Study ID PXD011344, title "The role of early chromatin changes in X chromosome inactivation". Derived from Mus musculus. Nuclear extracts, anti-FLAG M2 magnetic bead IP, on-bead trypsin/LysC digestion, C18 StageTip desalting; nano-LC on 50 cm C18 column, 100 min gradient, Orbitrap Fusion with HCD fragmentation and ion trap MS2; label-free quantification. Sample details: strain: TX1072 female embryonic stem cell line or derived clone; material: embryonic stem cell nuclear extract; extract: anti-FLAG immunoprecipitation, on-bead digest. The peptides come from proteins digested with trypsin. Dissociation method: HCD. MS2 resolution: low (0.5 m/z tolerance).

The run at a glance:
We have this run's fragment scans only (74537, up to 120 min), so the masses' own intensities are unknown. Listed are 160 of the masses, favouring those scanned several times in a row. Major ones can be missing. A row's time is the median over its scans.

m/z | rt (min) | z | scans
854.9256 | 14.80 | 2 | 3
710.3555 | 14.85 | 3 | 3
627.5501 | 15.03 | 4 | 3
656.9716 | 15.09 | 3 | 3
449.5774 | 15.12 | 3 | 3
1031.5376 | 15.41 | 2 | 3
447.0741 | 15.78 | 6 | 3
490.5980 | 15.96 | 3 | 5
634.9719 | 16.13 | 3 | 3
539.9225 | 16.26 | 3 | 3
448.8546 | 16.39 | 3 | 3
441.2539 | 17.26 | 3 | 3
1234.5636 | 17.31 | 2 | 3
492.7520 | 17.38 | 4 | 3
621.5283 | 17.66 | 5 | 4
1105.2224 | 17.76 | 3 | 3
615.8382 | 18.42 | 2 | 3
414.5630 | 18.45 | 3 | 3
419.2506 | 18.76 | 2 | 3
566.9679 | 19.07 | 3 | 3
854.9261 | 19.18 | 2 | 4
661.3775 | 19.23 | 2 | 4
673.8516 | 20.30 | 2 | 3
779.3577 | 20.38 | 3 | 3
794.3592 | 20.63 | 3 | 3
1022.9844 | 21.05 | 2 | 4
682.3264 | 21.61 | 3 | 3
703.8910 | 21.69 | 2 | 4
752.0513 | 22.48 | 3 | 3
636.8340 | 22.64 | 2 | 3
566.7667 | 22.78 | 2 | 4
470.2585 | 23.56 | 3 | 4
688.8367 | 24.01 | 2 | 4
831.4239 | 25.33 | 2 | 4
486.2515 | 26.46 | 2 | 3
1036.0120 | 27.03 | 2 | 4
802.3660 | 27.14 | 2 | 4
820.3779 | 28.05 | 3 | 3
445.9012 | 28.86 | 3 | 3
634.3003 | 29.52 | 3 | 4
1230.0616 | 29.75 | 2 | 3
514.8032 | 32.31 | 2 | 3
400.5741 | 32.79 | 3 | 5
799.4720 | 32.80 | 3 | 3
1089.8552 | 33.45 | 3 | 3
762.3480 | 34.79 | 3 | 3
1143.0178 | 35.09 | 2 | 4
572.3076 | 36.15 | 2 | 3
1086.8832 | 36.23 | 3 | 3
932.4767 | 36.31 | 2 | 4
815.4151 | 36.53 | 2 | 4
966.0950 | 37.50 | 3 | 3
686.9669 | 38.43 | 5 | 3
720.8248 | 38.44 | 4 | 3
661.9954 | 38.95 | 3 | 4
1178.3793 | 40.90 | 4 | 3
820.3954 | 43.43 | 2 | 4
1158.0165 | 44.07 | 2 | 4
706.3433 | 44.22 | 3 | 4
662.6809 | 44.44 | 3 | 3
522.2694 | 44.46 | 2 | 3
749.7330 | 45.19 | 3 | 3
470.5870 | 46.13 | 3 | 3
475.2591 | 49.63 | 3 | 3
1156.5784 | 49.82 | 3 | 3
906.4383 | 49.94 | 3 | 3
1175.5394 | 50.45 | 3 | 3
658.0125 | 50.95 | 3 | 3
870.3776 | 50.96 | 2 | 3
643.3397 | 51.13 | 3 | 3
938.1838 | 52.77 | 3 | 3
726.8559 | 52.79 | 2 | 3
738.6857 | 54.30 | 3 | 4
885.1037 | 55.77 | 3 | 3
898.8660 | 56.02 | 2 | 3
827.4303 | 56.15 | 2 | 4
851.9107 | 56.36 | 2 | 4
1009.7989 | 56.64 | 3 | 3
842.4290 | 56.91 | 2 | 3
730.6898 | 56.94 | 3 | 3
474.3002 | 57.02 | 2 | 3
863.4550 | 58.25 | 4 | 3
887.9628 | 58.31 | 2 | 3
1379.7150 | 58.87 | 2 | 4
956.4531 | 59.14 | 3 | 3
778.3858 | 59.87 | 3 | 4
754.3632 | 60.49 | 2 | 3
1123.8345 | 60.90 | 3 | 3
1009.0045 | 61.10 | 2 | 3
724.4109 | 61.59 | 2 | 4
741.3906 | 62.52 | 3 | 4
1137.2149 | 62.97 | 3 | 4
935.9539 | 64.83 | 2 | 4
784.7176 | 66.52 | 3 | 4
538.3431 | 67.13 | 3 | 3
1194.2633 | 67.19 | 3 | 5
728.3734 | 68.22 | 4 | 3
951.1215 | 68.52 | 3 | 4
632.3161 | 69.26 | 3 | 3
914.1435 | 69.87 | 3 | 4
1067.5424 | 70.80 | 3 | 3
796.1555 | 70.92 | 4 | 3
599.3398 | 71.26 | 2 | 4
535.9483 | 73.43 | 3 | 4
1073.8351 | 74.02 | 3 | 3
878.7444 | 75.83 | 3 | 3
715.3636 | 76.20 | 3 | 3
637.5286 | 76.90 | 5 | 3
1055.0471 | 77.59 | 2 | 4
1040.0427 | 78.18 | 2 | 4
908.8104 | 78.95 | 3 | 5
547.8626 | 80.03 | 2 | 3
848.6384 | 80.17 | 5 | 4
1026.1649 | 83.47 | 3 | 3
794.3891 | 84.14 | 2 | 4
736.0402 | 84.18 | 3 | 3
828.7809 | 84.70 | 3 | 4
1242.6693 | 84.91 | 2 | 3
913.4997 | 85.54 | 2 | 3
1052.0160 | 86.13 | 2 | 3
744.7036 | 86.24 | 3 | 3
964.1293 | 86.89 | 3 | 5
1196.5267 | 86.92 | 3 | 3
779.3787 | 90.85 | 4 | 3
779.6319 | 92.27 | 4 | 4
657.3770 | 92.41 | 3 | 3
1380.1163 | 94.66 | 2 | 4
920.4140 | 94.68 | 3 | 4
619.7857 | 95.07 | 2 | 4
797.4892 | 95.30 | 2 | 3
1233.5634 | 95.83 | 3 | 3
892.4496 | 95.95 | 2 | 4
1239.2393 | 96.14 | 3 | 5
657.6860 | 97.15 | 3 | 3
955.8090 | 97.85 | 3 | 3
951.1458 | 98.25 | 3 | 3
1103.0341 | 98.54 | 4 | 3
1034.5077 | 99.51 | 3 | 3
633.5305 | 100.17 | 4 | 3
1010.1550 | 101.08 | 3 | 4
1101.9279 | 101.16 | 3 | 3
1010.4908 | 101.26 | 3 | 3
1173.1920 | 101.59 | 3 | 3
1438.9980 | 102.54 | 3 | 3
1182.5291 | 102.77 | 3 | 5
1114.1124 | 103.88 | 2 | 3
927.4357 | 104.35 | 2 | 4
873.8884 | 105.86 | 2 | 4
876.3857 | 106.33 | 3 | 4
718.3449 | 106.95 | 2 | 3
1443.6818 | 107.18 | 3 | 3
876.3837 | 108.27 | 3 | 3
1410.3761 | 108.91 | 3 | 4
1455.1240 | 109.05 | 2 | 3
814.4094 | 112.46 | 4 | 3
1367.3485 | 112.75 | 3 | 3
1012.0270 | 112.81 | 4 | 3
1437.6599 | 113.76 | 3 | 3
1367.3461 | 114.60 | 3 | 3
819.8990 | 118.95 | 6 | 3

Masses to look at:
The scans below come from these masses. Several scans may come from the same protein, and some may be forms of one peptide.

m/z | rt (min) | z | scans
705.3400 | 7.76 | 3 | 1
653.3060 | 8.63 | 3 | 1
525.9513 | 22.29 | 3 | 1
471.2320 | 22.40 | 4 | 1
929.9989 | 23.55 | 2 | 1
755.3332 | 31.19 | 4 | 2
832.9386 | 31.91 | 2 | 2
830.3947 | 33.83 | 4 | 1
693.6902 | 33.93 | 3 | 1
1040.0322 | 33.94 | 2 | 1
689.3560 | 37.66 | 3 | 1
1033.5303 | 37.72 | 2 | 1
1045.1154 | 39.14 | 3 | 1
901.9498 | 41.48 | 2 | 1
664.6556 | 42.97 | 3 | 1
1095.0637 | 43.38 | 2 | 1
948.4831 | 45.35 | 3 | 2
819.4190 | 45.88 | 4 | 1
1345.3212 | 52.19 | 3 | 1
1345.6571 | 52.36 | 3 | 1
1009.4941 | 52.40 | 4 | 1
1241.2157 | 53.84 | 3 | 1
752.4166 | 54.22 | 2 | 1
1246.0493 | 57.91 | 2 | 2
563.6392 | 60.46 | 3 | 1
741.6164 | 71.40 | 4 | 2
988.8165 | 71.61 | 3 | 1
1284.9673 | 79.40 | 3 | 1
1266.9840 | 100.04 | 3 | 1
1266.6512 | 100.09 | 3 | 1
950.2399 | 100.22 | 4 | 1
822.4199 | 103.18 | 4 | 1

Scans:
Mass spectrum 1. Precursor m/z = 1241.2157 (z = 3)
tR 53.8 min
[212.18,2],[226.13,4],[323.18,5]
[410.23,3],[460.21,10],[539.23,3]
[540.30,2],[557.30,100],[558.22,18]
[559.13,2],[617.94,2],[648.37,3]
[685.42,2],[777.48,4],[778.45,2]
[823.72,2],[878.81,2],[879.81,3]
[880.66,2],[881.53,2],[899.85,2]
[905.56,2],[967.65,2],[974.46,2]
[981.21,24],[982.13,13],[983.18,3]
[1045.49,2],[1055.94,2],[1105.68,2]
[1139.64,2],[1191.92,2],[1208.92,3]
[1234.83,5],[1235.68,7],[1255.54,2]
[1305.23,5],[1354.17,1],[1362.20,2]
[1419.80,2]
Interpreted peaks: 460.21 y4; 557.30 y5; 648.37 b5; 777.48 b6; 905.56 b8; 1105.68 b10; 1234.83 b11; 617.94 b11^2; 981.21 b17^2; 1045.49 b18^2; 539.23 y5-18; 1255.54 b23-98^2; 1305.23 b24-98^2; 1362.20 b25-98^2; 1419.80 b26-98^2; 558.22 y5 isotope; 778.45 b6 isotope
Sequence: RQLHIEGASLELS(ph)DDDTESKTSDVNDTQPPQSE, probability 55%; alternatively RQLHIEGASLELSDDDT(ph)ESKTSDVNDTQPPQSE, probability 10%; alternatively RQLHIEGASLELSDDDTES(ph)KTSDVNDTQPPQSE, probability 10%; alternatively RQLHIEGASLELSDDDTESKTS(ph)DVNDTQPPQSE, probability 10%
From: Myosin-10 (Myh10, Q61879), if the peptide is right

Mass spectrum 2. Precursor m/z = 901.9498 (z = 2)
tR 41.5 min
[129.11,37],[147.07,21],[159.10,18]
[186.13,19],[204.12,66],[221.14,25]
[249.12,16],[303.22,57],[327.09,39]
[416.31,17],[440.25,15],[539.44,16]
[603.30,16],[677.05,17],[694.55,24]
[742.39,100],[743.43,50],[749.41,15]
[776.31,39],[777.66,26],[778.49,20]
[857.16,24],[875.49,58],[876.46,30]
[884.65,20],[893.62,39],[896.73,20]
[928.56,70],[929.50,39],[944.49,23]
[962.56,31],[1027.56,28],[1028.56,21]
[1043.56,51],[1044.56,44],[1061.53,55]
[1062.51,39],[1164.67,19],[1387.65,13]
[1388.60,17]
Interpreted peaks: 147.07 y1; 204.12 y2; 303.22 y3; 416.31 y4; 742.39 y7; 928.56 y9; 1027.56 y10; 1164.67 y11; 677.05 y13^2; 249.12 b2; 776.31 b7; 875.49 b8; 962.56 b9; 1061.53 b10; 1387.65 b13; 694.55 b13^2; 129.11 y1-18; 186.13 y2-18; 944.49 b9-18; 1043.56 b10-18; 221.14 a2; 743.43 y7 isotope; 876.46 b8 isotope; 929.50 y9 isotope; 1028.56 y10 isotope; 1062.51 b10 isotope
Sequence: TFSDSTHVSVPNDIVGK, probability 99%
From: Leucine zipper protein 1 (Luzp1, Q8R4U7)

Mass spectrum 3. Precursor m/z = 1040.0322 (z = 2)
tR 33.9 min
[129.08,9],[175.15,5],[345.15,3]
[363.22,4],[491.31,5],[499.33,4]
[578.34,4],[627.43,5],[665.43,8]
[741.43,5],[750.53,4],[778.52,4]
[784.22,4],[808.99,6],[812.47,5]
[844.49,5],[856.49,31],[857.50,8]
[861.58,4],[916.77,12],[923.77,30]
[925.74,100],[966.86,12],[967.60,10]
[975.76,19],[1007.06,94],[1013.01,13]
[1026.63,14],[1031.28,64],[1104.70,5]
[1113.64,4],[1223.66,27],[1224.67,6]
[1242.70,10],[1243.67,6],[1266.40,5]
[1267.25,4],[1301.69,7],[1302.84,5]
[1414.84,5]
Interpreted peaks: 363.22 y3; 491.31 y4; 578.34 y5; 665.43 y6; 778.52 y7; 1223.66 y12; 925.74 y17^2; 499.33 b4; 741.43 b6; 856.49 b7; 1026.63 b9; 1113.64 b10; 1301.69 b12; 1414.84 b13; 923.77 b17^2; 129.08 y1-18; 345.15 y3-18; 861.58 y8-18; 916.77 y17-18^2; 1031.28 parent-18^2; 857.50 b7 isotope; 1224.67 y12 isotope; 1302.84 b12 isotope
Sequence: NDLRIEDGISSTLSSKESK, probability 99%
From: Leucine zipper protein 1 (Luzp1, Q8R4U7)

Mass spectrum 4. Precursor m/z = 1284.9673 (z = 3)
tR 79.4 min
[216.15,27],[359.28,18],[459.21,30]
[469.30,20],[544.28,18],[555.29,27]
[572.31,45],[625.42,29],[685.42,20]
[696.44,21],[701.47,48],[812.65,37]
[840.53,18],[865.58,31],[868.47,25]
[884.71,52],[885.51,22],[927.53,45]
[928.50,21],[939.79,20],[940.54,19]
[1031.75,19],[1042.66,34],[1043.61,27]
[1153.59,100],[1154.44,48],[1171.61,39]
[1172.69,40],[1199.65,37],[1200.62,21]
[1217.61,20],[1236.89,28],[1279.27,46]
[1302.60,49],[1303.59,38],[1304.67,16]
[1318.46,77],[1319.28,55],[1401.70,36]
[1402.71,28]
Interpreted peaks: 359.28 y3; 625.42 y5; 840.53 y7; 927.53 y8; 1042.66 y9; 1171.61 y10; 1302.60 y11; 1401.70 y12; 701.47 y12^2; 884.71 y16^2; 1318.46 y24^2; 216.15 b2; 459.21 b4; 572.31 b5; 685.42 b6; 1217.61 b11; 1153.59 y10-18; 555.29 b5-17; 1199.65 b11-18; 544.28 a5; 928.50 y8 isotope; 1043.61 y9 isotope; 1154.44 y10-18 isotope; 1303.59 y11 isotope; 1402.71 y12 isotope
Sequence: SQENILQGFSLPNKEGVDQPVAVVMEDSSQHEALR at M+1, probability 60%; alternatively SQENILQGFSLPNKEGVDQ(deam)PVAVVMEDSSQHEALR, probability 15%; alternatively SQENILQGFSLPN(deam)KEGVDQPVAVVMEDSSQHEALR, probability 10%
From: Leucine zipper protein 1 (Luzp1, Q8R4U7)

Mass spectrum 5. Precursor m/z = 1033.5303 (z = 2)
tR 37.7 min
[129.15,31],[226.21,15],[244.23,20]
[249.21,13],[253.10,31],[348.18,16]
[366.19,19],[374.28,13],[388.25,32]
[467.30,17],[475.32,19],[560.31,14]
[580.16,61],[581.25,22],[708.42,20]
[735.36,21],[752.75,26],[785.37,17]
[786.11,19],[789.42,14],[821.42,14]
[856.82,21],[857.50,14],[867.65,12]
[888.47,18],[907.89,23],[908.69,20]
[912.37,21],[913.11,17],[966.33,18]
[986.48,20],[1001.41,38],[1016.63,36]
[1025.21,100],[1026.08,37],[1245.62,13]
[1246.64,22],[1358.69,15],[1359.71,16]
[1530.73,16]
Interpreted peaks: 244.23 y2; 388.25 y4; 560.31 y6; 1245.62 y12; 1358.69 y13; 253.10 b2; 366.19 b3; 467.30 b4; 580.16 b5; 708.42 b6; 821.42 b7; 129.15 y1-18; 226.21 y2-18; 348.18 b3-18; 581.25 b5 isotope
Sequence: HDITLQLTEAERVGDGSPK, probability 99%
From: Leucine zipper protein 1 (Luzp1, Q8R4U7)

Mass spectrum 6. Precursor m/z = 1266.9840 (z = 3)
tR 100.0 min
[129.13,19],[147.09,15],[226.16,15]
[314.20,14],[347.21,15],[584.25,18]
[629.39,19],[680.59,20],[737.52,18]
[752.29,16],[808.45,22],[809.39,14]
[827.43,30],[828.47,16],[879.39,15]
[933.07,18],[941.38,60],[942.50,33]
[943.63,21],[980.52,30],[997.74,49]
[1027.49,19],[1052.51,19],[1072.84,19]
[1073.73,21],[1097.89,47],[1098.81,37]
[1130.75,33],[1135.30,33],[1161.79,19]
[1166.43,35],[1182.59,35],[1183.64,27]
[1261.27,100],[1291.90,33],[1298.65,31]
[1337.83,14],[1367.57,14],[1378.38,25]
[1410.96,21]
Interpreted peaks: 629.39 y5; 584.25 b5; 1298.65 b11; 941.38 b16^2; 997.74 b17^2; 1097.89 b19^2; 1291.90 b23^2; 1052.51 b9-18; 1072.84 y29^3 or y20^2; 1130.75 y10 or y21^2; 1261.27 parent-18^3
Sequence: NLQ(deam)RAEDELLDLQDKVIQAEGSDSSTLAEIEVLR, probability 35%; alternatively N(deam)LQRAEDELLDLQDKVIQAEGSDSSTLAEIEVLR, probability 30%; alternatively NLQRAEDELLDLQDKVIQAEGSDSSTLAEIEVLR at M+1, probability 5%; alternatively NLQRAEDELLDLQ(deam)DKVIQAEGSDSSTLAEIEVLR, probability 5%
From: Leucine zipper protein 1 (Luzp1, Q8R4U7), if the peptide is right

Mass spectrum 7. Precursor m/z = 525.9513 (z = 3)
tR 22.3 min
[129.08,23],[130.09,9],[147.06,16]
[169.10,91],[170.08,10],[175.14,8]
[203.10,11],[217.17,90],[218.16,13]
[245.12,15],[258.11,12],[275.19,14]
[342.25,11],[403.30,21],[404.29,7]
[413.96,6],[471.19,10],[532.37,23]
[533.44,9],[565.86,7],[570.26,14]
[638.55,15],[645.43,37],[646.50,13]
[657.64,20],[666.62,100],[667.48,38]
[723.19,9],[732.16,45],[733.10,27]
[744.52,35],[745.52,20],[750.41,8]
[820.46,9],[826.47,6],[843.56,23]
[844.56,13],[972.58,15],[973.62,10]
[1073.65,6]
Interpreted peaks: 147.06 y1; 275.19 y2; 403.30 y3; 532.37 y4; 645.43 y5; 744.52 y6; 843.56 y7; 972.58 y8; 1073.65 y9; 565.86 y10^2; 666.62 y13^2; 732.16 y14^2; 245.12 b2; 129.08 y1-18; 826.47 y7-17; 217.17 a2; 404.29 y3 isotope; 533.44 y4 isotope; 646.50 y5 isotope; 745.52 y6 isotope; 844.56 y7 isotope; 973.62 y8 isotope
Sequence: IMGGSGTEVVLEKQK, probability 99%
From: Leucine zipper protein 1 (Luzp1, Q8R4U7)

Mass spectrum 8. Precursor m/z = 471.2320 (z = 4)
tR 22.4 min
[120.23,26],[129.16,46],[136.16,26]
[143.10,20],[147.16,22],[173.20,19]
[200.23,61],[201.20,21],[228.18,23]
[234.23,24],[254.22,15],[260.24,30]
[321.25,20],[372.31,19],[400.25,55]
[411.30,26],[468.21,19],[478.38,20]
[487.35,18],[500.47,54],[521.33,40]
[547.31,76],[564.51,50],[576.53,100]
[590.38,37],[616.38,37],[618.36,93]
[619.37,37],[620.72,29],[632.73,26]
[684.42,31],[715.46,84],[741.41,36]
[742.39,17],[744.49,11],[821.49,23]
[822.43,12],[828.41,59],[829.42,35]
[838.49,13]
Interpreted peaks: 147.16 y1; 234.23 y2; 321.25 y3; 521.33 y5; 684.42 y6; 821.49 y7; 411.30 y7^2; 576.53 y10^2; 632.73 y11^2; 400.25 b3; 547.31 b4; 618.36 b5; 129.16 y1-18; 254.22 b2-17; 372.31 a3; 590.38 y15^3 or a5; 120.23 imm(F); 136.16 imm(Y); 619.37 b5 isotope; 822.43 y7 isotope
Sequence: NREFALSNEHYSLSSK, probability 99%
From: Leucine zipper protein 1 (Luzp1, Q8R4U7)

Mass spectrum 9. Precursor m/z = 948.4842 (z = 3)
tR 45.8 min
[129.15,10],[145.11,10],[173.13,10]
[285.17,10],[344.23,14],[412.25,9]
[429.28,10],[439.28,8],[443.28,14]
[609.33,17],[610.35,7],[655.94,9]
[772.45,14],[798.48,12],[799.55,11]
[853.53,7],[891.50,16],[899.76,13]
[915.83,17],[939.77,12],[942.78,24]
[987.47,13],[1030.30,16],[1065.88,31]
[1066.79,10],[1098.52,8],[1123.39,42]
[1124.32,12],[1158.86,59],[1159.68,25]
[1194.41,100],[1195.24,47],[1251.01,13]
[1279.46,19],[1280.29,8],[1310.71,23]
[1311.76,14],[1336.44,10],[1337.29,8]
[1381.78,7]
Interpreted peaks: 609.33 y5; 772.45 y6; 987.47 y8; 1310.71 y11; 655.94 y11^2; 1381.78 y12; 899.76 y16^2; 1030.30 y18^2; 1065.88 y19^2; 1123.39 y20^2; 1158.86 y21^2; 1194.41 y22^2; 1251.01 y23^2; 1279.46 y24^2; 853.53 y24^3; 1336.44 y25^2; 173.13 b2; 344.23 b4; 439.28 b5-18; 145.11 a2; 429.28 a5; 942.78 parent-18^3; 610.35 y5 isotope; 1311.76 y11 isotope
Sequence: TANGLAADANFSNSKAPILSKYPYSSR, probability 99%
From: Leucine zipper protein 1 (Luzp1, Q8R4U7)

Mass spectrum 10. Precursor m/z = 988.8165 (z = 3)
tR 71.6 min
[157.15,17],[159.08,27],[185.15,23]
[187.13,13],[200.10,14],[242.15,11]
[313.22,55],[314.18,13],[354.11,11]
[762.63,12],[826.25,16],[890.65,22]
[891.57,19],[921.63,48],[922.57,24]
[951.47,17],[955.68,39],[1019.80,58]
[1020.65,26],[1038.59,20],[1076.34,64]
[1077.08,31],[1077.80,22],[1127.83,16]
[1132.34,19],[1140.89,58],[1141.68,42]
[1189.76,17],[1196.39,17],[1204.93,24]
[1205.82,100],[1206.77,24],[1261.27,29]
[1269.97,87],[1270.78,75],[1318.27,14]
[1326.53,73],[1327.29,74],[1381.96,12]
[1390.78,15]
Interpreted peaks: 762.63 y12^2; 826.25 y13^2; 955.68 y15^2; 1019.80 y16^2; 1076.34 y17^2; 1140.89 y18^2; 1205.82 y19^2; 1269.97 y20^2; 1326.53 y21^2; 1390.78 y22^2; 951.47 y23^3; 185.15 b2; 313.22 b3; 1261.27 y20-18^2; 1038.59 b9-17; 157.15 a2 or b3^2
Sequence: IAQLEEELEEEQSN(deam)MELLNDRFRK, probability 35%; alternatively IAQLEEELEEEQSNMELLN(deam)DRFRK, probability 30%; alternatively IAQLEEELEEEQ(deam)SNMELLNDRFRK, probability 15%
From: Myosin-10 (Myh10, Q61879), if the peptide is right

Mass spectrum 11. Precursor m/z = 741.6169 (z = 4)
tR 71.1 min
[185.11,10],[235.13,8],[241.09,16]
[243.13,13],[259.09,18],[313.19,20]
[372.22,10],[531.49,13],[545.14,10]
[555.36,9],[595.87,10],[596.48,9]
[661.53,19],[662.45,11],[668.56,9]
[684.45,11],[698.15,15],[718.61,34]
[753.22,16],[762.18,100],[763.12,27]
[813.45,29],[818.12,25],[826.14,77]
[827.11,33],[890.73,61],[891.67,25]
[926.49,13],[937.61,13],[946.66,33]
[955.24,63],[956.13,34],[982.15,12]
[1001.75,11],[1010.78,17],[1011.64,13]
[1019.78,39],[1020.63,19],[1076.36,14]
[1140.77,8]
Interpreted peaks: 531.49 y8^2; 595.87 y9^2; 661.53 y10^2; 718.61 y11^2; 762.18 y12^2; 826.14 y13^2; 890.73 y14^2; 955.24 y15^2; 1019.78 y16^2; 1076.36 y17^2; 1140.77 y18^2; 185.11 b2; 313.19 b3; 555.36 b5; 684.45 b6; 813.45 b7; 926.49 b8
Sequence: IAQLEEELEEEQSNMELLNDRFRK, probability 99%
From: Myosin-10 (Myh10, Q61879)

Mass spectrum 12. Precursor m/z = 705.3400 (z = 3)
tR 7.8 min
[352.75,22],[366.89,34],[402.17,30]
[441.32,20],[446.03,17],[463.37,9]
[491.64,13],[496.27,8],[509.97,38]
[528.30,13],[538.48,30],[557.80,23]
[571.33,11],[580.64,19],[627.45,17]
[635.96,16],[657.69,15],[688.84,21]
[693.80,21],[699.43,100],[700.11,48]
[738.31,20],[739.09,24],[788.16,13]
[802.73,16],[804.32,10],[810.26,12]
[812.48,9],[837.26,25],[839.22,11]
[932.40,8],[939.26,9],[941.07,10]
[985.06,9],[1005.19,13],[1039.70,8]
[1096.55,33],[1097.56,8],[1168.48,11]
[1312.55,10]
Interpreted peaks: 810.26 y8; 1039.70 y10; 1096.55 y11; 441.32 b4; 366.89 b7^2; 402.17 b8^2; 446.03 b9^2; 509.97 b10^2; 688.84 b14^2; 738.31 b15^2; 802.73 b16^2; 941.07 b19^2; 538.48 b11^2 or b5; 837.26 b17-18^2 or y17^2; 699.43 parent-18^3; 1097.56 y11 isotope
Sequence: RGQVPGHASQGTQAVESSCSK, probability 99%
From: Leucine zipper protein 1 (Luzp1, Q8R4U7)

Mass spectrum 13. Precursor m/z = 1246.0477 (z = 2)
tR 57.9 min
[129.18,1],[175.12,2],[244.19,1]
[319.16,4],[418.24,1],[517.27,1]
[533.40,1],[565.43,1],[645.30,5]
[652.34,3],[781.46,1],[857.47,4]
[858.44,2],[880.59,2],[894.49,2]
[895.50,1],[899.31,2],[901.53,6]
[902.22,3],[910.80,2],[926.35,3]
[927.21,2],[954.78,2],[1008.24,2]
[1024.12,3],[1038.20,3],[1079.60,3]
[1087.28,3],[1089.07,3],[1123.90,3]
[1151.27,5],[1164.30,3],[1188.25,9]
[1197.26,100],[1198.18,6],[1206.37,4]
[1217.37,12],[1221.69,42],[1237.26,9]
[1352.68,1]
Interpreted peaks: 319.16 y3; 418.24 y4; 652.34 y6; 781.46 y7; 894.49 y8; 175.12 b2; 645.30 b6; 857.47 b8; 926.35 b9-98; 1038.20 b19-98^2; 1123.90 b21-98^2; 1197.26 parent-98^2; 1237.26 parent-18^2; 858.44 b8 isotope; 895.50 y8 isotope; 927.21 b9-98 isotope
Sequence: SSGREKPDS(ph)DDDLDIESFVTAK, probability 95%
From: Leucine zipper protein 1 (Luzp1, Q8R4U7)

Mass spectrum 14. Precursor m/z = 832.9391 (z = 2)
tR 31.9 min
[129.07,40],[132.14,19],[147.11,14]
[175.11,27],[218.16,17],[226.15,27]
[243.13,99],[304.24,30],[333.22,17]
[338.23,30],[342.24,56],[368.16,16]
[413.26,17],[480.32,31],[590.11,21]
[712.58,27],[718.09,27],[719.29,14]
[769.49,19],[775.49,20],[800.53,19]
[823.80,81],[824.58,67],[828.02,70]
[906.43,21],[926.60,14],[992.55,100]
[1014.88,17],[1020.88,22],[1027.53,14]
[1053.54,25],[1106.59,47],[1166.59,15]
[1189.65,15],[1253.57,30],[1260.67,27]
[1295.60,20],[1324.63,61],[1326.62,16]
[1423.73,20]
Interpreted peaks: 175.11 y1; 304.24 y2; 775.49 y6; 906.43 y7; 1053.54 y8; 1166.59 y9; 1295.60 y10; 1423.73 y11; 712.58 y11^2; 342.24 a3; 823.80 parent-18^2
Sequence: KLKEIFMQVEDER, probability 99%
From: Myosin-10 (Myh10, Q61879)

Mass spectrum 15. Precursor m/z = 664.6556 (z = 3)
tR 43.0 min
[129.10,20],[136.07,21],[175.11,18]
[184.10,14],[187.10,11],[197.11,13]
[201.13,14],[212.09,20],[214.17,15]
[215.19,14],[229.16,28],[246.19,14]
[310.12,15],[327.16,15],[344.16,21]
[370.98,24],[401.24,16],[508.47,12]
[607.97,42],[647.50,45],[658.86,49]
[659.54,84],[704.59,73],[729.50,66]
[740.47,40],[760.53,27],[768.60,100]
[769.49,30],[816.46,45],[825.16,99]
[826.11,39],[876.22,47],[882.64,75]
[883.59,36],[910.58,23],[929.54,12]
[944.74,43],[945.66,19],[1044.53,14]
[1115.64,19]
Interpreted peaks: 175.11 y1; 401.24 y6^2; 508.47 y8^2; 704.59 y11^2; 768.60 y12^2; 825.16 y13^2; 882.64 y14^2; 229.16 b2; 344.16 b3; 212.09 b2-17; 327.16 b3-17; 201.13 a2; 658.86 parent-18^3; 136.07 imm(Y)
Sequence: NNDLQDNYLTELNRNR, probability 90%
From: Leucine zipper protein 1 (Luzp1, Q8R4U7)

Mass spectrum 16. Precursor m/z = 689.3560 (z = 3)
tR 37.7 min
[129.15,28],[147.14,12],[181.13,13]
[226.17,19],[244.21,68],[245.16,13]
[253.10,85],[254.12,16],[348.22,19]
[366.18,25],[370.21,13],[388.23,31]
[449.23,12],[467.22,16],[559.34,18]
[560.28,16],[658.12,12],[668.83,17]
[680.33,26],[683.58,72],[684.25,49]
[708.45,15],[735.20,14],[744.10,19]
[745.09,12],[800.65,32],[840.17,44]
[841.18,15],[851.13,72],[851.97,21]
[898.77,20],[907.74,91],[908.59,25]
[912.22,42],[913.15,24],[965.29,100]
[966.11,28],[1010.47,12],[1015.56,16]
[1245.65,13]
Same neutral mass as scan 5, in a different charge state and at about the same time. The peaks in common include scan 5's b2, b3, b4, b6, y2, y4 and y12.
Interpreted peaks: 147.14 y1; 244.21 y2; 388.23 y4; 1015.56 y10; 1245.65 y12; 744.10 y14^2; 800.65 y15^2; 851.13 y16^2; 907.74 y17^2; 965.29 y18^2; 253.10 b2; 366.18 b3; 467.22 b4; 708.45 b6; 840.17 b15^2; 912.22 b17^2; 129.15 y1-18; 226.17 y2-18; 370.21 y4-18; 348.22 b3-18; 449.23 b4-18; 680.33 y13^2 or a6; 683.58 parent-18^3
Sequence: HDITLQLTEAERVGDGSPK, probability 99%
From: Leucine zipper protein 1 (Luzp1, Q8R4U7)

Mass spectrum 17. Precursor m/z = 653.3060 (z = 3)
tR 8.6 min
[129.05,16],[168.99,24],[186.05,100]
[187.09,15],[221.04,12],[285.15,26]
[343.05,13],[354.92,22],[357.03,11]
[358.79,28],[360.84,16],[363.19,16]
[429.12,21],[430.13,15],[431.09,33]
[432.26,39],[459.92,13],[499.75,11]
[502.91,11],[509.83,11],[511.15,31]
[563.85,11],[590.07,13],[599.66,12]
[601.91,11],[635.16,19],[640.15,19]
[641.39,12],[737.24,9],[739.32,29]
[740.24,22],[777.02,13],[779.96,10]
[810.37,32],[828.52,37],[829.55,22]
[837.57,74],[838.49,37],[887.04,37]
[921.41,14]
Interpreted peaks: 511.15 y5; 640.15 y6; 739.32 y7; 810.37 y8; 837.57 y17^2; 887.04 y18^2; 186.05 b2; 285.15 b3; 129.05 y1-18; 921.41 y9-17; 779.96 y16-18^2; 828.52 y17-18^2; 168.99 b2-17 or y3^2
Sequence: GQVPGHASQGTQAVESSCSK, probability 90%
From: Leucine zipper protein 1 (Luzp1, Q8R4U7)

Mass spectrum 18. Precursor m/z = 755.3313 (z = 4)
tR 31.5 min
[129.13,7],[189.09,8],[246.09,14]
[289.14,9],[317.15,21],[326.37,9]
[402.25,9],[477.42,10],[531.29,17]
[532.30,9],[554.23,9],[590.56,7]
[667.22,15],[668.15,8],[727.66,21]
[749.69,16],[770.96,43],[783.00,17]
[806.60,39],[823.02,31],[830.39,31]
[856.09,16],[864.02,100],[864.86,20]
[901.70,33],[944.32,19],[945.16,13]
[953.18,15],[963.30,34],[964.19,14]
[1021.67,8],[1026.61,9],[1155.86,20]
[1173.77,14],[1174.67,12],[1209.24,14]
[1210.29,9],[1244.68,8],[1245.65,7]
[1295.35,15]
Interpreted peaks: 477.42 y8^2; 953.18 y17^2; 1021.67 y18^2; 1173.77 y21^2; 783.00 y21^3; 1209.24 y22^2; 806.60 y22^3; 1244.68 y23^2; 830.39 y23^3; 1295.35 y24^2; 864.02 y24^3; 901.70 y25^3; 963.30 y28^3; 189.09 b2; 246.09 b3; 317.15 b4; 531.29 b6; 590.56 y10-18^2; 289.14 a4; 402.25 a5
Sequence: MGGAITAASCNHSSSMEEGEDSTFVTSRR, probability 90%
From: Leucine zipper protein 1 (Luzp1, Q8R4U7)

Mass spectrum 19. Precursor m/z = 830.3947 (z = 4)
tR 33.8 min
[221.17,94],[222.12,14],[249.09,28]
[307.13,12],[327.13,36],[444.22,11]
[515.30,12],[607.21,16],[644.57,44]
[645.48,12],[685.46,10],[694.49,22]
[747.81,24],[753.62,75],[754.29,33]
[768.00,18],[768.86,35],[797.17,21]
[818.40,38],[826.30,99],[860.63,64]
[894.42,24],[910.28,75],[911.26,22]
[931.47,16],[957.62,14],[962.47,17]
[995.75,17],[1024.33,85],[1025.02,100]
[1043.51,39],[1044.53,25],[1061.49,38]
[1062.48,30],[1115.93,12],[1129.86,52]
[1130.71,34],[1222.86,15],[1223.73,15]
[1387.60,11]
Against scan 2, the neutral mass is about 1515.66 Da heavier. The peaks in common include that scan's b2, b9, b10, b13 and b13^2.
Interpreted peaks: 307.13 y3; 444.22 y4; 515.30 y5; 818.40 y8; 931.47 y9; 768.00 y15^2; 860.63 y17^2; 910.28 y18^2; 607.21 y18^3; 1129.86 y22^2; 753.62 y22^3; 1222.86 y24^2; 894.42 y26^3; 249.09 b2; 962.47 b9; 1061.49 b10; 1387.60 b13; 694.49 b13^2; 797.17 b23^3; 957.62 y19-18^2; 221.17 a2; 1024.33 y20^2 or y30^3; 1043.51 b20^2 or b10-18; 826.30 parent-18^4; 1062.48 b10 isotope
Sequence: TFSDSTHVSVPNDIVGKGDKTSDLSSEAHCGK, probability 99%
From: Leucine zipper protein 1 (Luzp1, Q8R4U7)

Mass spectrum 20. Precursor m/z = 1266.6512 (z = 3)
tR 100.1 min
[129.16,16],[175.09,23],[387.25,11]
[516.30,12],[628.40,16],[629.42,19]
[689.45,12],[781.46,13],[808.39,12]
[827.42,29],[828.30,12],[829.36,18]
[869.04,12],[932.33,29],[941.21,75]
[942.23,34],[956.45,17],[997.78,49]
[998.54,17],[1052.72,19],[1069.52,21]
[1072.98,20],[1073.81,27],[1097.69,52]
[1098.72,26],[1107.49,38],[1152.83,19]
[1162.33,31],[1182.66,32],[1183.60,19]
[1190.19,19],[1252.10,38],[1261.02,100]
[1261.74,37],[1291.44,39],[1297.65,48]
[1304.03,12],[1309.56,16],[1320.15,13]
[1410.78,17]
Interpreted peaks: 175.09 y1; 387.25 y3; 516.30 y4; 629.42 y5; 829.36 y7; 827.42 b7; 956.45 b8; 1069.52 b9; 1182.66 b10; 1297.65 b11; 1410.78 b12; 941.21 b16^2; 997.78 b17^2; 1190.19 b21^2; 1291.44 b23^2; 1052.72 b18-18^2; 1152.83 b20-18^2; 1072.98 y20^2 or y29^3; 1261.02 parent-18^3; 828.30 b7 isotope; 1183.60 b10 isotope
Sequence: NLQRAEDELLDLQDKVIQAEGSDSSTLAEIEVLR, probability 99%
From: Leucine zipper protein 1 (Luzp1, Q8R4U7)

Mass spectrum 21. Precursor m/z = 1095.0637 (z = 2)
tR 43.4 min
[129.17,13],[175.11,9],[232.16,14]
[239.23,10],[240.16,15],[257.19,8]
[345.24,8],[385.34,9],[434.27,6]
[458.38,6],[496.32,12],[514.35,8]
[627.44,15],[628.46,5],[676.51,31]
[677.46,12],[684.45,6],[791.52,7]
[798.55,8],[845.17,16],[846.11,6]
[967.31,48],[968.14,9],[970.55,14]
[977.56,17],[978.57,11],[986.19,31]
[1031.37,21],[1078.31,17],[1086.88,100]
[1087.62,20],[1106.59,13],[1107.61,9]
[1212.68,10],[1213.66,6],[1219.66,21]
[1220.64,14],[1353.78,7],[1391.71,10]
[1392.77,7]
Interpreted peaks: 175.11 y1; 232.16 y2; 345.24 y3; 458.38 y4; 676.51 y6; 791.52 y7; 977.56 y9; 1106.59 y10; 1219.66 y11; 1391.71 y13; 967.31 y18^2; 1031.37 y19^2; 257.19 b2; 385.34 b3; 514.35 b4; 627.44 b5; 684.45 b6; 798.55 b7; 970.55 b9; 1212.68 b11; 239.23 b2-18; 240.16 b2-17; 496.32 b4-18; 628.46 b5 isotope; 677.46 y6 isotope; 978.57 y9 isotope; 1107.61 y10 isotope; 1213.66 b11 isotope; 1220.64 y11 isotope; 1392.77 y13 isotope
Sequence: KQKELGNGDIEGEDAFLLGR, probability 99%
From: Leucine zipper protein 1 (Luzp1, Q8R4U7)

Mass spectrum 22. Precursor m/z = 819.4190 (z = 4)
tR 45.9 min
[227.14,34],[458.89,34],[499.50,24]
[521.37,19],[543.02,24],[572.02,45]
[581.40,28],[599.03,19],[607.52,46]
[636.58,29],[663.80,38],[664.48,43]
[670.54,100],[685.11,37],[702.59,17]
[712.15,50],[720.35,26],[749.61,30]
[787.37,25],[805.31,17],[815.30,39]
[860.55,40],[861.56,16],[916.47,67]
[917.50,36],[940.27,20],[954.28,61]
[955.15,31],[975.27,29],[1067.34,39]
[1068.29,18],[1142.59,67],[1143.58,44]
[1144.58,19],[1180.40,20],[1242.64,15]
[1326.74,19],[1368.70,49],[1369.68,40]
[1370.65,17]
Interpreted peaks: 720.35 y5; 916.47 y7; 458.89 y7^2; 1142.59 y9; 572.02 y9^2; 1368.70 y11; 685.11 y11^2; 975.27 y17^2; 521.37 b4; 860.55 b7; 499.50 b8^2; 543.02 b9^2; 607.52 b10^2; 1326.74 b11; 663.80 b11^2; 805.31 b14^2; 954.28 b17^2; 1067.34 b19^2; 1180.40 b21^2; 787.37 b21^3; 599.03 b16^3 or y15^3; 636.58 y10^2 or b17^3; 815.30 parent-18^4; 861.56 b7 isotope; 917.50 y7 isotope; 1143.58 y9 isotope; 1369.68 y11 isotope
Sequence: RIHNPLEHSELPGKQGLPEPEPVWTEER, probability 99%
From: Leucine zipper protein 1 (Luzp1, Q8R4U7)

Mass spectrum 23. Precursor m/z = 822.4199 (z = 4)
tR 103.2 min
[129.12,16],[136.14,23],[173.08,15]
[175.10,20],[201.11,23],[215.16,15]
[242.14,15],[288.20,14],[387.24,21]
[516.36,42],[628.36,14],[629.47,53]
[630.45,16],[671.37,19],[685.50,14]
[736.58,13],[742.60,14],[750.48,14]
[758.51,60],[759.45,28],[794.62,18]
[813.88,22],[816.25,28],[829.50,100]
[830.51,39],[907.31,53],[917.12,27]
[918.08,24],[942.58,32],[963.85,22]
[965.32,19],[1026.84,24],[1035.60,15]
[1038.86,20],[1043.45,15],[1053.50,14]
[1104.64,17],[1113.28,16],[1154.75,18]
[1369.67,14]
Against scan 20, this peptide measures about 511.28 Da lighter. Recurring here: scan 20's y1, y3, y4, y5 and y7. Moved by the same mass, divided by the ion's charge: that scan's b10 to 671.37 (b6 here), b16^2 to 685.50 (b12^2 here), b23^2 to 1035.60 (b19^2 here).
Interpreted peaks: 175.10 y1; 288.20 y2; 387.24 y3; 516.36 y4; 629.47 y5; 758.51 y6; 829.50 y7; 942.58 y8; 201.11 b2; 671.37 b6; 1369.67 b12; 685.50 b12^2; 1035.60 b19^2; 794.62 y15-18^2; 173.08 a2; 630.45 y5 isotope; 759.45 y6 isotope; 830.51 y7 isotope
Sequence: AEDELLDLQDKVIQAEGSDSSTLAEIEVLR, probability 90%
From: Leucine zipper protein 1 (Luzp1, Q8R4U7)

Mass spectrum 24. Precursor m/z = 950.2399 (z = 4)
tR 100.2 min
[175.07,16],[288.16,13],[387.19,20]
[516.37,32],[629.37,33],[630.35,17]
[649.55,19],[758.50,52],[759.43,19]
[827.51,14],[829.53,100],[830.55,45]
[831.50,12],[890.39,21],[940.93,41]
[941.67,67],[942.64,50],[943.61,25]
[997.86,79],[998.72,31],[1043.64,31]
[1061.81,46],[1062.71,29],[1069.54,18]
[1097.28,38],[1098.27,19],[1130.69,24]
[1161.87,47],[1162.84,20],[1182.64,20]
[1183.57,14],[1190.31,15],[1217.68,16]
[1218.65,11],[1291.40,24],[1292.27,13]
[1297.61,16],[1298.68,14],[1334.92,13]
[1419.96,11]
Same neutral mass as scan 20, at another charge and at about the same time. The peaks in common include that scan's b17^2, b21^2, b23^2, y1, y3, y4, y5 and y7.
Interpreted peaks: 175.07 y1; 288.16 y2; 387.19 y3; 516.37 y4; 629.37 y5; 758.50 y6; 829.53 y7; 942.64 y8; 1043.64 y9; 1130.69 y10; 1217.68 y11; 1069.54 b9; 1182.64 b10; 1297.61 b11; 649.55 b11^2; 940.93 b16^2; 997.86 b17^2; 1061.81 b18^2; 1097.28 b19^2; 1161.87 b20^2; 1190.31 b21^2; 1291.40 b23^2; 1334.92 b24^2; 890.39 b24^3; 827.51 b7 or b14^2; 1419.96 b26-18^2 or y13; 630.35 y5 isotope; 759.43 y6 isotope; 830.55 y7 isotope; 943.61 y8 isotope; 1183.57 b10 isotope; 1218.65 y11 isotope; 1298.68 b11 isotope
Sequence: NLQRAEDELLDLQDKVIQAEGSDSSTLAEIEVLR, probability 99%
From: Leucine zipper protein 1 (Luzp1, Q8R4U7)

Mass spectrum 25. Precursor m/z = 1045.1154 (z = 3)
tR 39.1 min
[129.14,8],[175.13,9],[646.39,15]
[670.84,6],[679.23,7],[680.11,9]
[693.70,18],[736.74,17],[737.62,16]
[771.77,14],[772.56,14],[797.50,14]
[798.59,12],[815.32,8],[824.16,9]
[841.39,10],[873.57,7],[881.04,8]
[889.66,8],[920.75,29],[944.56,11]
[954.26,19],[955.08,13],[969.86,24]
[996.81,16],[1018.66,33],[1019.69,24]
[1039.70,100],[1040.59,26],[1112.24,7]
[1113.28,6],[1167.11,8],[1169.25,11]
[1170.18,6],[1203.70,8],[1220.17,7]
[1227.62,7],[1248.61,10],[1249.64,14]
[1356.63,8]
Interpreted peaks: 175.13 y1; 797.50 y7; 1227.62 y11; 1356.63 y12; 873.57 b9; 944.56 b10; 1248.61 b13; 693.70 b14^2; 736.74 b15^2; 824.16 b17^2; 889.66 b18^2; 954.26 b19^2; 1018.66 b20^2; 1169.25 b23^2; 1203.70 b24-18^2
Sequence: DRMGGAITAASCNHSSSMEEGEDSTFVTSR, probability 90%
From: Leucine zipper protein 1 (Luzp1, Q8R4U7)

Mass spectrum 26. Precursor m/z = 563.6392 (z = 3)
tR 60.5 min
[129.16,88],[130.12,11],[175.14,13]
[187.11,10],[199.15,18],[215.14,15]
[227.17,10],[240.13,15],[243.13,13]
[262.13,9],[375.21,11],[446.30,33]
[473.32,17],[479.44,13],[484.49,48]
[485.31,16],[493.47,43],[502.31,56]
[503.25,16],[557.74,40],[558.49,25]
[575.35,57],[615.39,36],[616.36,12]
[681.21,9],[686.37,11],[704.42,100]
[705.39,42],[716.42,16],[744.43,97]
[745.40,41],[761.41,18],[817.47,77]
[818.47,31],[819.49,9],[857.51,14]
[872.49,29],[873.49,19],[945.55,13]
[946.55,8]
Interpreted peaks: 175.14 y1; 262.13 y2; 375.21 y3; 446.30 y4; 575.35 y5; 704.42 y6; 817.47 y7; 945.55 y8; 473.32 y8^2; 502.31 b4; 615.39 b5; 744.43 b6; 872.49 b7; 493.47 b8^2; 686.37 y6-18; 484.49 b8-18^2; 129.16 a1; 716.42 a6; 503.25 b4 isotope; 616.36 b5 isotope; 705.39 y6 isotope; 745.40 b6 isotope; 818.47 y7 isotope; 873.49 b7 isotope; 946.55 y8 isotope
Sequence: RMVDLEKLEEALSR, probability 99%
From: Leucine zipper protein 1 (Luzp1, Q8R4U7)

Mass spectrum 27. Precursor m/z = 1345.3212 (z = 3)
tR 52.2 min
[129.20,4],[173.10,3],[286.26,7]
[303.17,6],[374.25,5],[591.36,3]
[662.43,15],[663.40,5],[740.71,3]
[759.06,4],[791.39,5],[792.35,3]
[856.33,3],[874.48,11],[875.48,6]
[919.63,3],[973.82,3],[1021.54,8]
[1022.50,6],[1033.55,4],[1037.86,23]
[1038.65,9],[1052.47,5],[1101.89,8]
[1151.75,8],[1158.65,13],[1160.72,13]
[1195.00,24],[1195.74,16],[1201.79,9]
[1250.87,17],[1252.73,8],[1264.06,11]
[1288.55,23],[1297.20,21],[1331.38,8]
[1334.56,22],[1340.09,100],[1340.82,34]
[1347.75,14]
Interpreted peaks: 303.17 y3; 374.25 y4; 591.36 y6; 662.43 y7; 874.48 y9; 1021.54 y10; 1334.56 y13; 1037.86 y20^2; 1101.89 y21^2; 1195.00 y23^2; 173.10 b2; 791.39 b7; 919.63 b8; 1033.55 b9; 1288.55 b12; 1264.06 b36^3; 129.20 y1-18; 856.33 y9-18; 663.40 y7 isotope; 792.35 b7 isotope; 875.48 y9 isotope; 1022.50 y10 isotope
Sequence: TALFENDKNAAIENDSVKPTRPSSNAIEFPDANCAGVK, probability 90%
From: Leucine zipper protein 1 (Luzp1, Q8R4U7)

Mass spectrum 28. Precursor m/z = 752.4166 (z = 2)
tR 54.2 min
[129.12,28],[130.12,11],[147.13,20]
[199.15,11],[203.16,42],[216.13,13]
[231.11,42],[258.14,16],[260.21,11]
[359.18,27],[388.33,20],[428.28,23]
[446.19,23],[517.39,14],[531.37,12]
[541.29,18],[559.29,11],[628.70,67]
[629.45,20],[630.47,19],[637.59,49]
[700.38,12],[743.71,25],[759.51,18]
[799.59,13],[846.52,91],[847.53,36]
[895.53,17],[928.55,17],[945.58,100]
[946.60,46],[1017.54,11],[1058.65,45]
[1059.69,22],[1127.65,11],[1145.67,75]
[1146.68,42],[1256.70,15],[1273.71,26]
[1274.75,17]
Interpreted peaks: 147.13 y1; 260.21 y2; 388.33 y3; 517.39 y4; 630.47 y5; 759.51 y6; 846.52 y7; 945.58 y8; 1058.65 y9; 1145.67 y10; 1273.71 y11; 637.59 y11^2; 231.11 b2; 359.18 b3; 446.19 b4; 559.29 b5; 129.12 y1-18; 928.55 y8-17; 1127.65 y10-18; 1256.70 y11-17; 428.28 b4-18; 541.29 b5-18; 203.16 a2; 531.37 a5; 743.71 parent-18^2; 847.53 y7 isotope; 946.60 y8 isotope; 1059.69 y9 isotope; 1146.68 y10 isotope; 1274.75 y11 isotope
Sequence: TEQSLVSELEKLK, probability 99%
From: Leucine zipper protein 1 (Luzp1, Q8R4U7)

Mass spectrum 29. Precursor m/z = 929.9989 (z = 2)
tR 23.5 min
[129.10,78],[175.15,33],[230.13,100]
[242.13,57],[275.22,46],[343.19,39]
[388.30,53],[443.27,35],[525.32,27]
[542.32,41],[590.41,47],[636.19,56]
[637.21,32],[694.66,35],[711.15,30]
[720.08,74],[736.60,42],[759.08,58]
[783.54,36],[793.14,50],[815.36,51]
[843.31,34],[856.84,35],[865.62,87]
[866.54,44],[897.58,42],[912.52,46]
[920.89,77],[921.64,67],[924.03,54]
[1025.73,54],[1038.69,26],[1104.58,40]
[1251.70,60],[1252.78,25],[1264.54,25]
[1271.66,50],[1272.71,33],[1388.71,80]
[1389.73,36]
Interpreted peaks: 275.22 y2; 388.30 y3; 1104.58 y9; 1251.70 y10; 1388.71 y11; 759.08 y12^2; 815.36 y13^2; 230.13 b2; 343.19 b3; 736.60 b12^2; 793.14 b13^2; 129.10 y1-18; 590.41 b5-18; 920.89 parent-18^2; 1252.78 y10 isotope; 1389.73 y11 isotope
Sequence: TQIKHFESLEEELKK, probability 99%
From: Leucine zipper protein 1 (Luzp1, Q8R4U7)

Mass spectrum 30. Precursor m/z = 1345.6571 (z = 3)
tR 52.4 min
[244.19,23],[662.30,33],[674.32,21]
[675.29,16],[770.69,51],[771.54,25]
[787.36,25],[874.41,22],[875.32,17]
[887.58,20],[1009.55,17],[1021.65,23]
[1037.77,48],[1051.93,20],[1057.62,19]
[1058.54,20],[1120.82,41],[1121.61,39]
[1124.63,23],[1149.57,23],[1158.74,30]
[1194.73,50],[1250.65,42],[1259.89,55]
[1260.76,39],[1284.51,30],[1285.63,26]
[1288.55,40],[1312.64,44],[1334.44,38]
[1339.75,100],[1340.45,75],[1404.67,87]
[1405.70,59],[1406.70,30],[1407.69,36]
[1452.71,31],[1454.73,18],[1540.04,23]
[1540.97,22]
Interpreted peaks: 662.30 y7; 874.41 y9; 1334.44 y13; 1037.77 y20^2; 1194.73 y23^2; 1288.55 b12; 1149.57 b21-17^2 or b21-18^2
Sequence: TALFENDKNAAIENDSVKPTRPSSNAIEFPDANCAGVK at M+1, probability 50%; alternatively TALFENDKNAAIEN(deam)DSVKPTRPSSNAIEFPDANCAGVK, probability 5%
From: Leucine zipper protein 1 (Luzp1, Q8R4U7), if the peptide is right

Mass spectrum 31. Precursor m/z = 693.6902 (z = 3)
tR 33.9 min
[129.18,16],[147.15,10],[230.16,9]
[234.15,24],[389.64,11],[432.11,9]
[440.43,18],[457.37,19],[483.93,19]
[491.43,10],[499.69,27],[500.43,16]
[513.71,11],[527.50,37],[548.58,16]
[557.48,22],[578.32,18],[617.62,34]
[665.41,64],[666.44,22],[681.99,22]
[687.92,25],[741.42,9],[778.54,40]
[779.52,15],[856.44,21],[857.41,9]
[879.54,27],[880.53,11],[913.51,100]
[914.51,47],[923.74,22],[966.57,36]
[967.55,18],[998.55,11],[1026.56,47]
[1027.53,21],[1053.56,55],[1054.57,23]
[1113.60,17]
The same neutral mass as scan 3, in a different charge state and at about the same time. Recurring here: scan 3's b7, b9, b10, b17^2, y4, y5, y6 and y7.
Interpreted peaks: 147.15 y1; 234.15 y2; 491.43 y4; 578.32 y5; 665.41 y6; 778.54 y7; 879.54 y8; 440.43 y8^2; 966.57 y9; 483.93 y9^2; 1053.56 y10; 527.50 y10^2; 617.62 y17^3; 230.16 b2; 741.42 b6; 856.44 b7; 913.51 b8; 457.37 b8^2; 1026.56 b9; 513.71 b9^2; 1113.60 b10; 557.48 b10^2; 923.74 b17^2; 129.18 y1-18; 389.64 y11^3 or y7^2; 687.92 parent-18^3; 666.44 y6 isotope; 779.52 y7 isotope; 857.41 b7 isotope; 880.53 y8 isotope; 914.51 b8 isotope; 967.55 y9 isotope; 1027.53 b9 isotope; 1054.57 y10 isotope
Sequence: NDLRIEDGISSTLSSKESK, probability 99%
From: Leucine zipper protein 1 (Luzp1, Q8R4U7)

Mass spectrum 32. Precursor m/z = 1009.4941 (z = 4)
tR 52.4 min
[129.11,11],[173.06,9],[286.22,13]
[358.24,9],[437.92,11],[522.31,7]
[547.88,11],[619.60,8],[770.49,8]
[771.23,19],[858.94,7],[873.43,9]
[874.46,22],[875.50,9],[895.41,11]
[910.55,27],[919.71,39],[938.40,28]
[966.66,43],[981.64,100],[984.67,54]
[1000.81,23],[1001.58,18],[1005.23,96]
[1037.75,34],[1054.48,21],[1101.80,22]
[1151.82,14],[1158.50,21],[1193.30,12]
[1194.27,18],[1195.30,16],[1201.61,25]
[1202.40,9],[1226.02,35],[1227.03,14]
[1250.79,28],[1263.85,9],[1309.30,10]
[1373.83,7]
Interpreted peaks: 874.46 y9; 437.92 y9^2; 938.40 y18^2; 1037.75 y20^2; 1101.80 y21^2; 1309.30 y25^2; 873.43 y25^3; 1373.83 y26^2; 1201.61 y34^3; 173.06 b2; 286.22 b3; 919.71 b8; 1054.48 b29^3; 129.11 y1-18; 1263.85 b36^3 or y12; 875.50 y9 isotope
Sequence: TALFENDKNAAIENDSVKPTRPSSNAIEFPDANCAGVK at M+1, probability 45%; alternatively TALFEN(deam)DKNAAIENDSVKPTRPSSNAIEFPDANCAGVK, probability 15%; alternatively TALFENDKN(deam)AAIENDSVKPTRPSSNAIEFPDANCAGVK, probability 10%; alternatively TALFENDKNAAIEN(deam)DSVKPTRPSSNAIEFPDANCAGVK, probability 10%
From: Leucine zipper protein 1 (Luzp1, Q8R4U7), if the peptide is right

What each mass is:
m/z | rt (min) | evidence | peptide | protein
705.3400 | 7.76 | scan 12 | RGQVPGHASQGTQAVESSCSK | Luzp1
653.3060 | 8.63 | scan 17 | GQVPGHASQGTQAVESSCSK | Luzp1
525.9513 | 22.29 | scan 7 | IMGGSGTEVVLEKQK | Luzp1
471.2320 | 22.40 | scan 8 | NREFALSNEHYSLSSK | Luzp1
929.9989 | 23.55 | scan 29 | TQIKHFESLEEELKK | Luzp1
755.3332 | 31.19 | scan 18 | MGGAITAASCNHSSSMEEGEDSTFVTSRR | Luzp1
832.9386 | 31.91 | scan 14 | KLKEIFMQVEDER | Myh10
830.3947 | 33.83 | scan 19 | TFSDSTHVSVPNDIVGKGDKTSDLSSEAHCGK | Luzp1
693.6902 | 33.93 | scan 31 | NDLRIEDGISSTLSSKESK | Luzp1
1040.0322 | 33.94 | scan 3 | NDLRIEDGISSTLSSKESK | Luzp1
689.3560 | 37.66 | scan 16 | HDITLQLTEAERVGDGSPK | Luzp1
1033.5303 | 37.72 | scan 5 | HDITLQLTEAERVGDGSPK | Luzp1
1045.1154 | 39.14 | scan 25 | DRMGGAITAASCNHSSSMEEGEDSTFVTSR | Luzp1
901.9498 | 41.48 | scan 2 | TFSDSTHVSVPNDIVGK | Luzp1
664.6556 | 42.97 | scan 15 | NNDLQDNYLTELNRNR | Luzp1
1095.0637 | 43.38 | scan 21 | KQKELGNGDIEGEDAFLLGR | Luzp1
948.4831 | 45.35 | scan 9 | TANGLAADANFSNSKAPILSKYPYSSR | Luzp1
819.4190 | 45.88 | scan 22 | RIHNPLEHSELPGKQGLPEPEPVWTEER | Luzp1
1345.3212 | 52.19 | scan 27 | TALFENDKNAAIENDSVKPTRPSSNAIEFPDANCAGVK | Luzp1
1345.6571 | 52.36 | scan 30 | TALFENDKNAAIENDSVKPTRPSSNAIEFPDANCAGVK at M+1 (only a guess) | Luzp1, if the peptide is right
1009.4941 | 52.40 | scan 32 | TALFENDKNAAIENDSVKPTRPSSNAIEFPDANCAGVK at M+1 (only a guess) | Luzp1, if the peptide is right
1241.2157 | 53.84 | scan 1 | RQLHIEGASLELS(ph)DDDTESKTSDVNDTQPPQSE (uncertain) | Myh10, if the peptide is right
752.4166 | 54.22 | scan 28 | TEQSLVSELEKLK | Luzp1
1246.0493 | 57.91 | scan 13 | SSGREKPDS(ph)DDDLDIESFVTAK | Luzp1
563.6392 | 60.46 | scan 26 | RMVDLEKLEEALSR | Luzp1
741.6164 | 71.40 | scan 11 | IAQLEEELEEEQSNMELLNDRFRK | Myh10
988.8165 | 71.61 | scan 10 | IAQLEEELEEEQSN(deam)MELLNDRFRK (only a guess) | Myh10, if the peptide is right
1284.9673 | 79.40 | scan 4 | SQENILQGFSLPNKEGVDQPVAVVMEDSSQHEALR at M+1 (modification uncertain) | Luzp1
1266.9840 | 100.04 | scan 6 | NLQ(deam)RAEDELLDLQDKVIQAEGSDSSTLAEIEVLR (only a guess) | Luzp1, if the peptide is right
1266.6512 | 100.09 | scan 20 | NLQRAEDELLDLQDKVIQAEGSDSSTLAEIEVLR | Luzp1
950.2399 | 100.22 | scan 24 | NLQRAEDELLDLQDKVIQAEGSDSSTLAEIEVLR | Luzp1
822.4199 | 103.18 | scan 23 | AEDELLDLQDKVIQAEGSDSSTLAEIEVLR | Luzp1

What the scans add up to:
- Scans 2, 3, 4, 5, 7, 8, 9, 12, 13, 15, 16, 17, 18, 19, 20, 21, 22, 23, 24, 25, 26, 27, 28, 29 and 31: 22 peptides of Leucine zipper protein 1 (Luzp1, Q8R4U7). These scans cover residues 36-69, 116-129, 175-187, 239-257, 301-315, 320-335, 350-369, 405-420, 511-563, 585-646, 652-673, 703-740, 769-783, 850-868 and 1000-1057 of its 1068 residues. Scans 6, 30 and 32 may belong here too.
- Scans 11 and 14: 2 peptides of Myosin-10 (Myh10, Q61879). These scans cover residues 1738-1761 and 1850-1862 of its 1976 residues. Scans 1 and 10 may belong here too.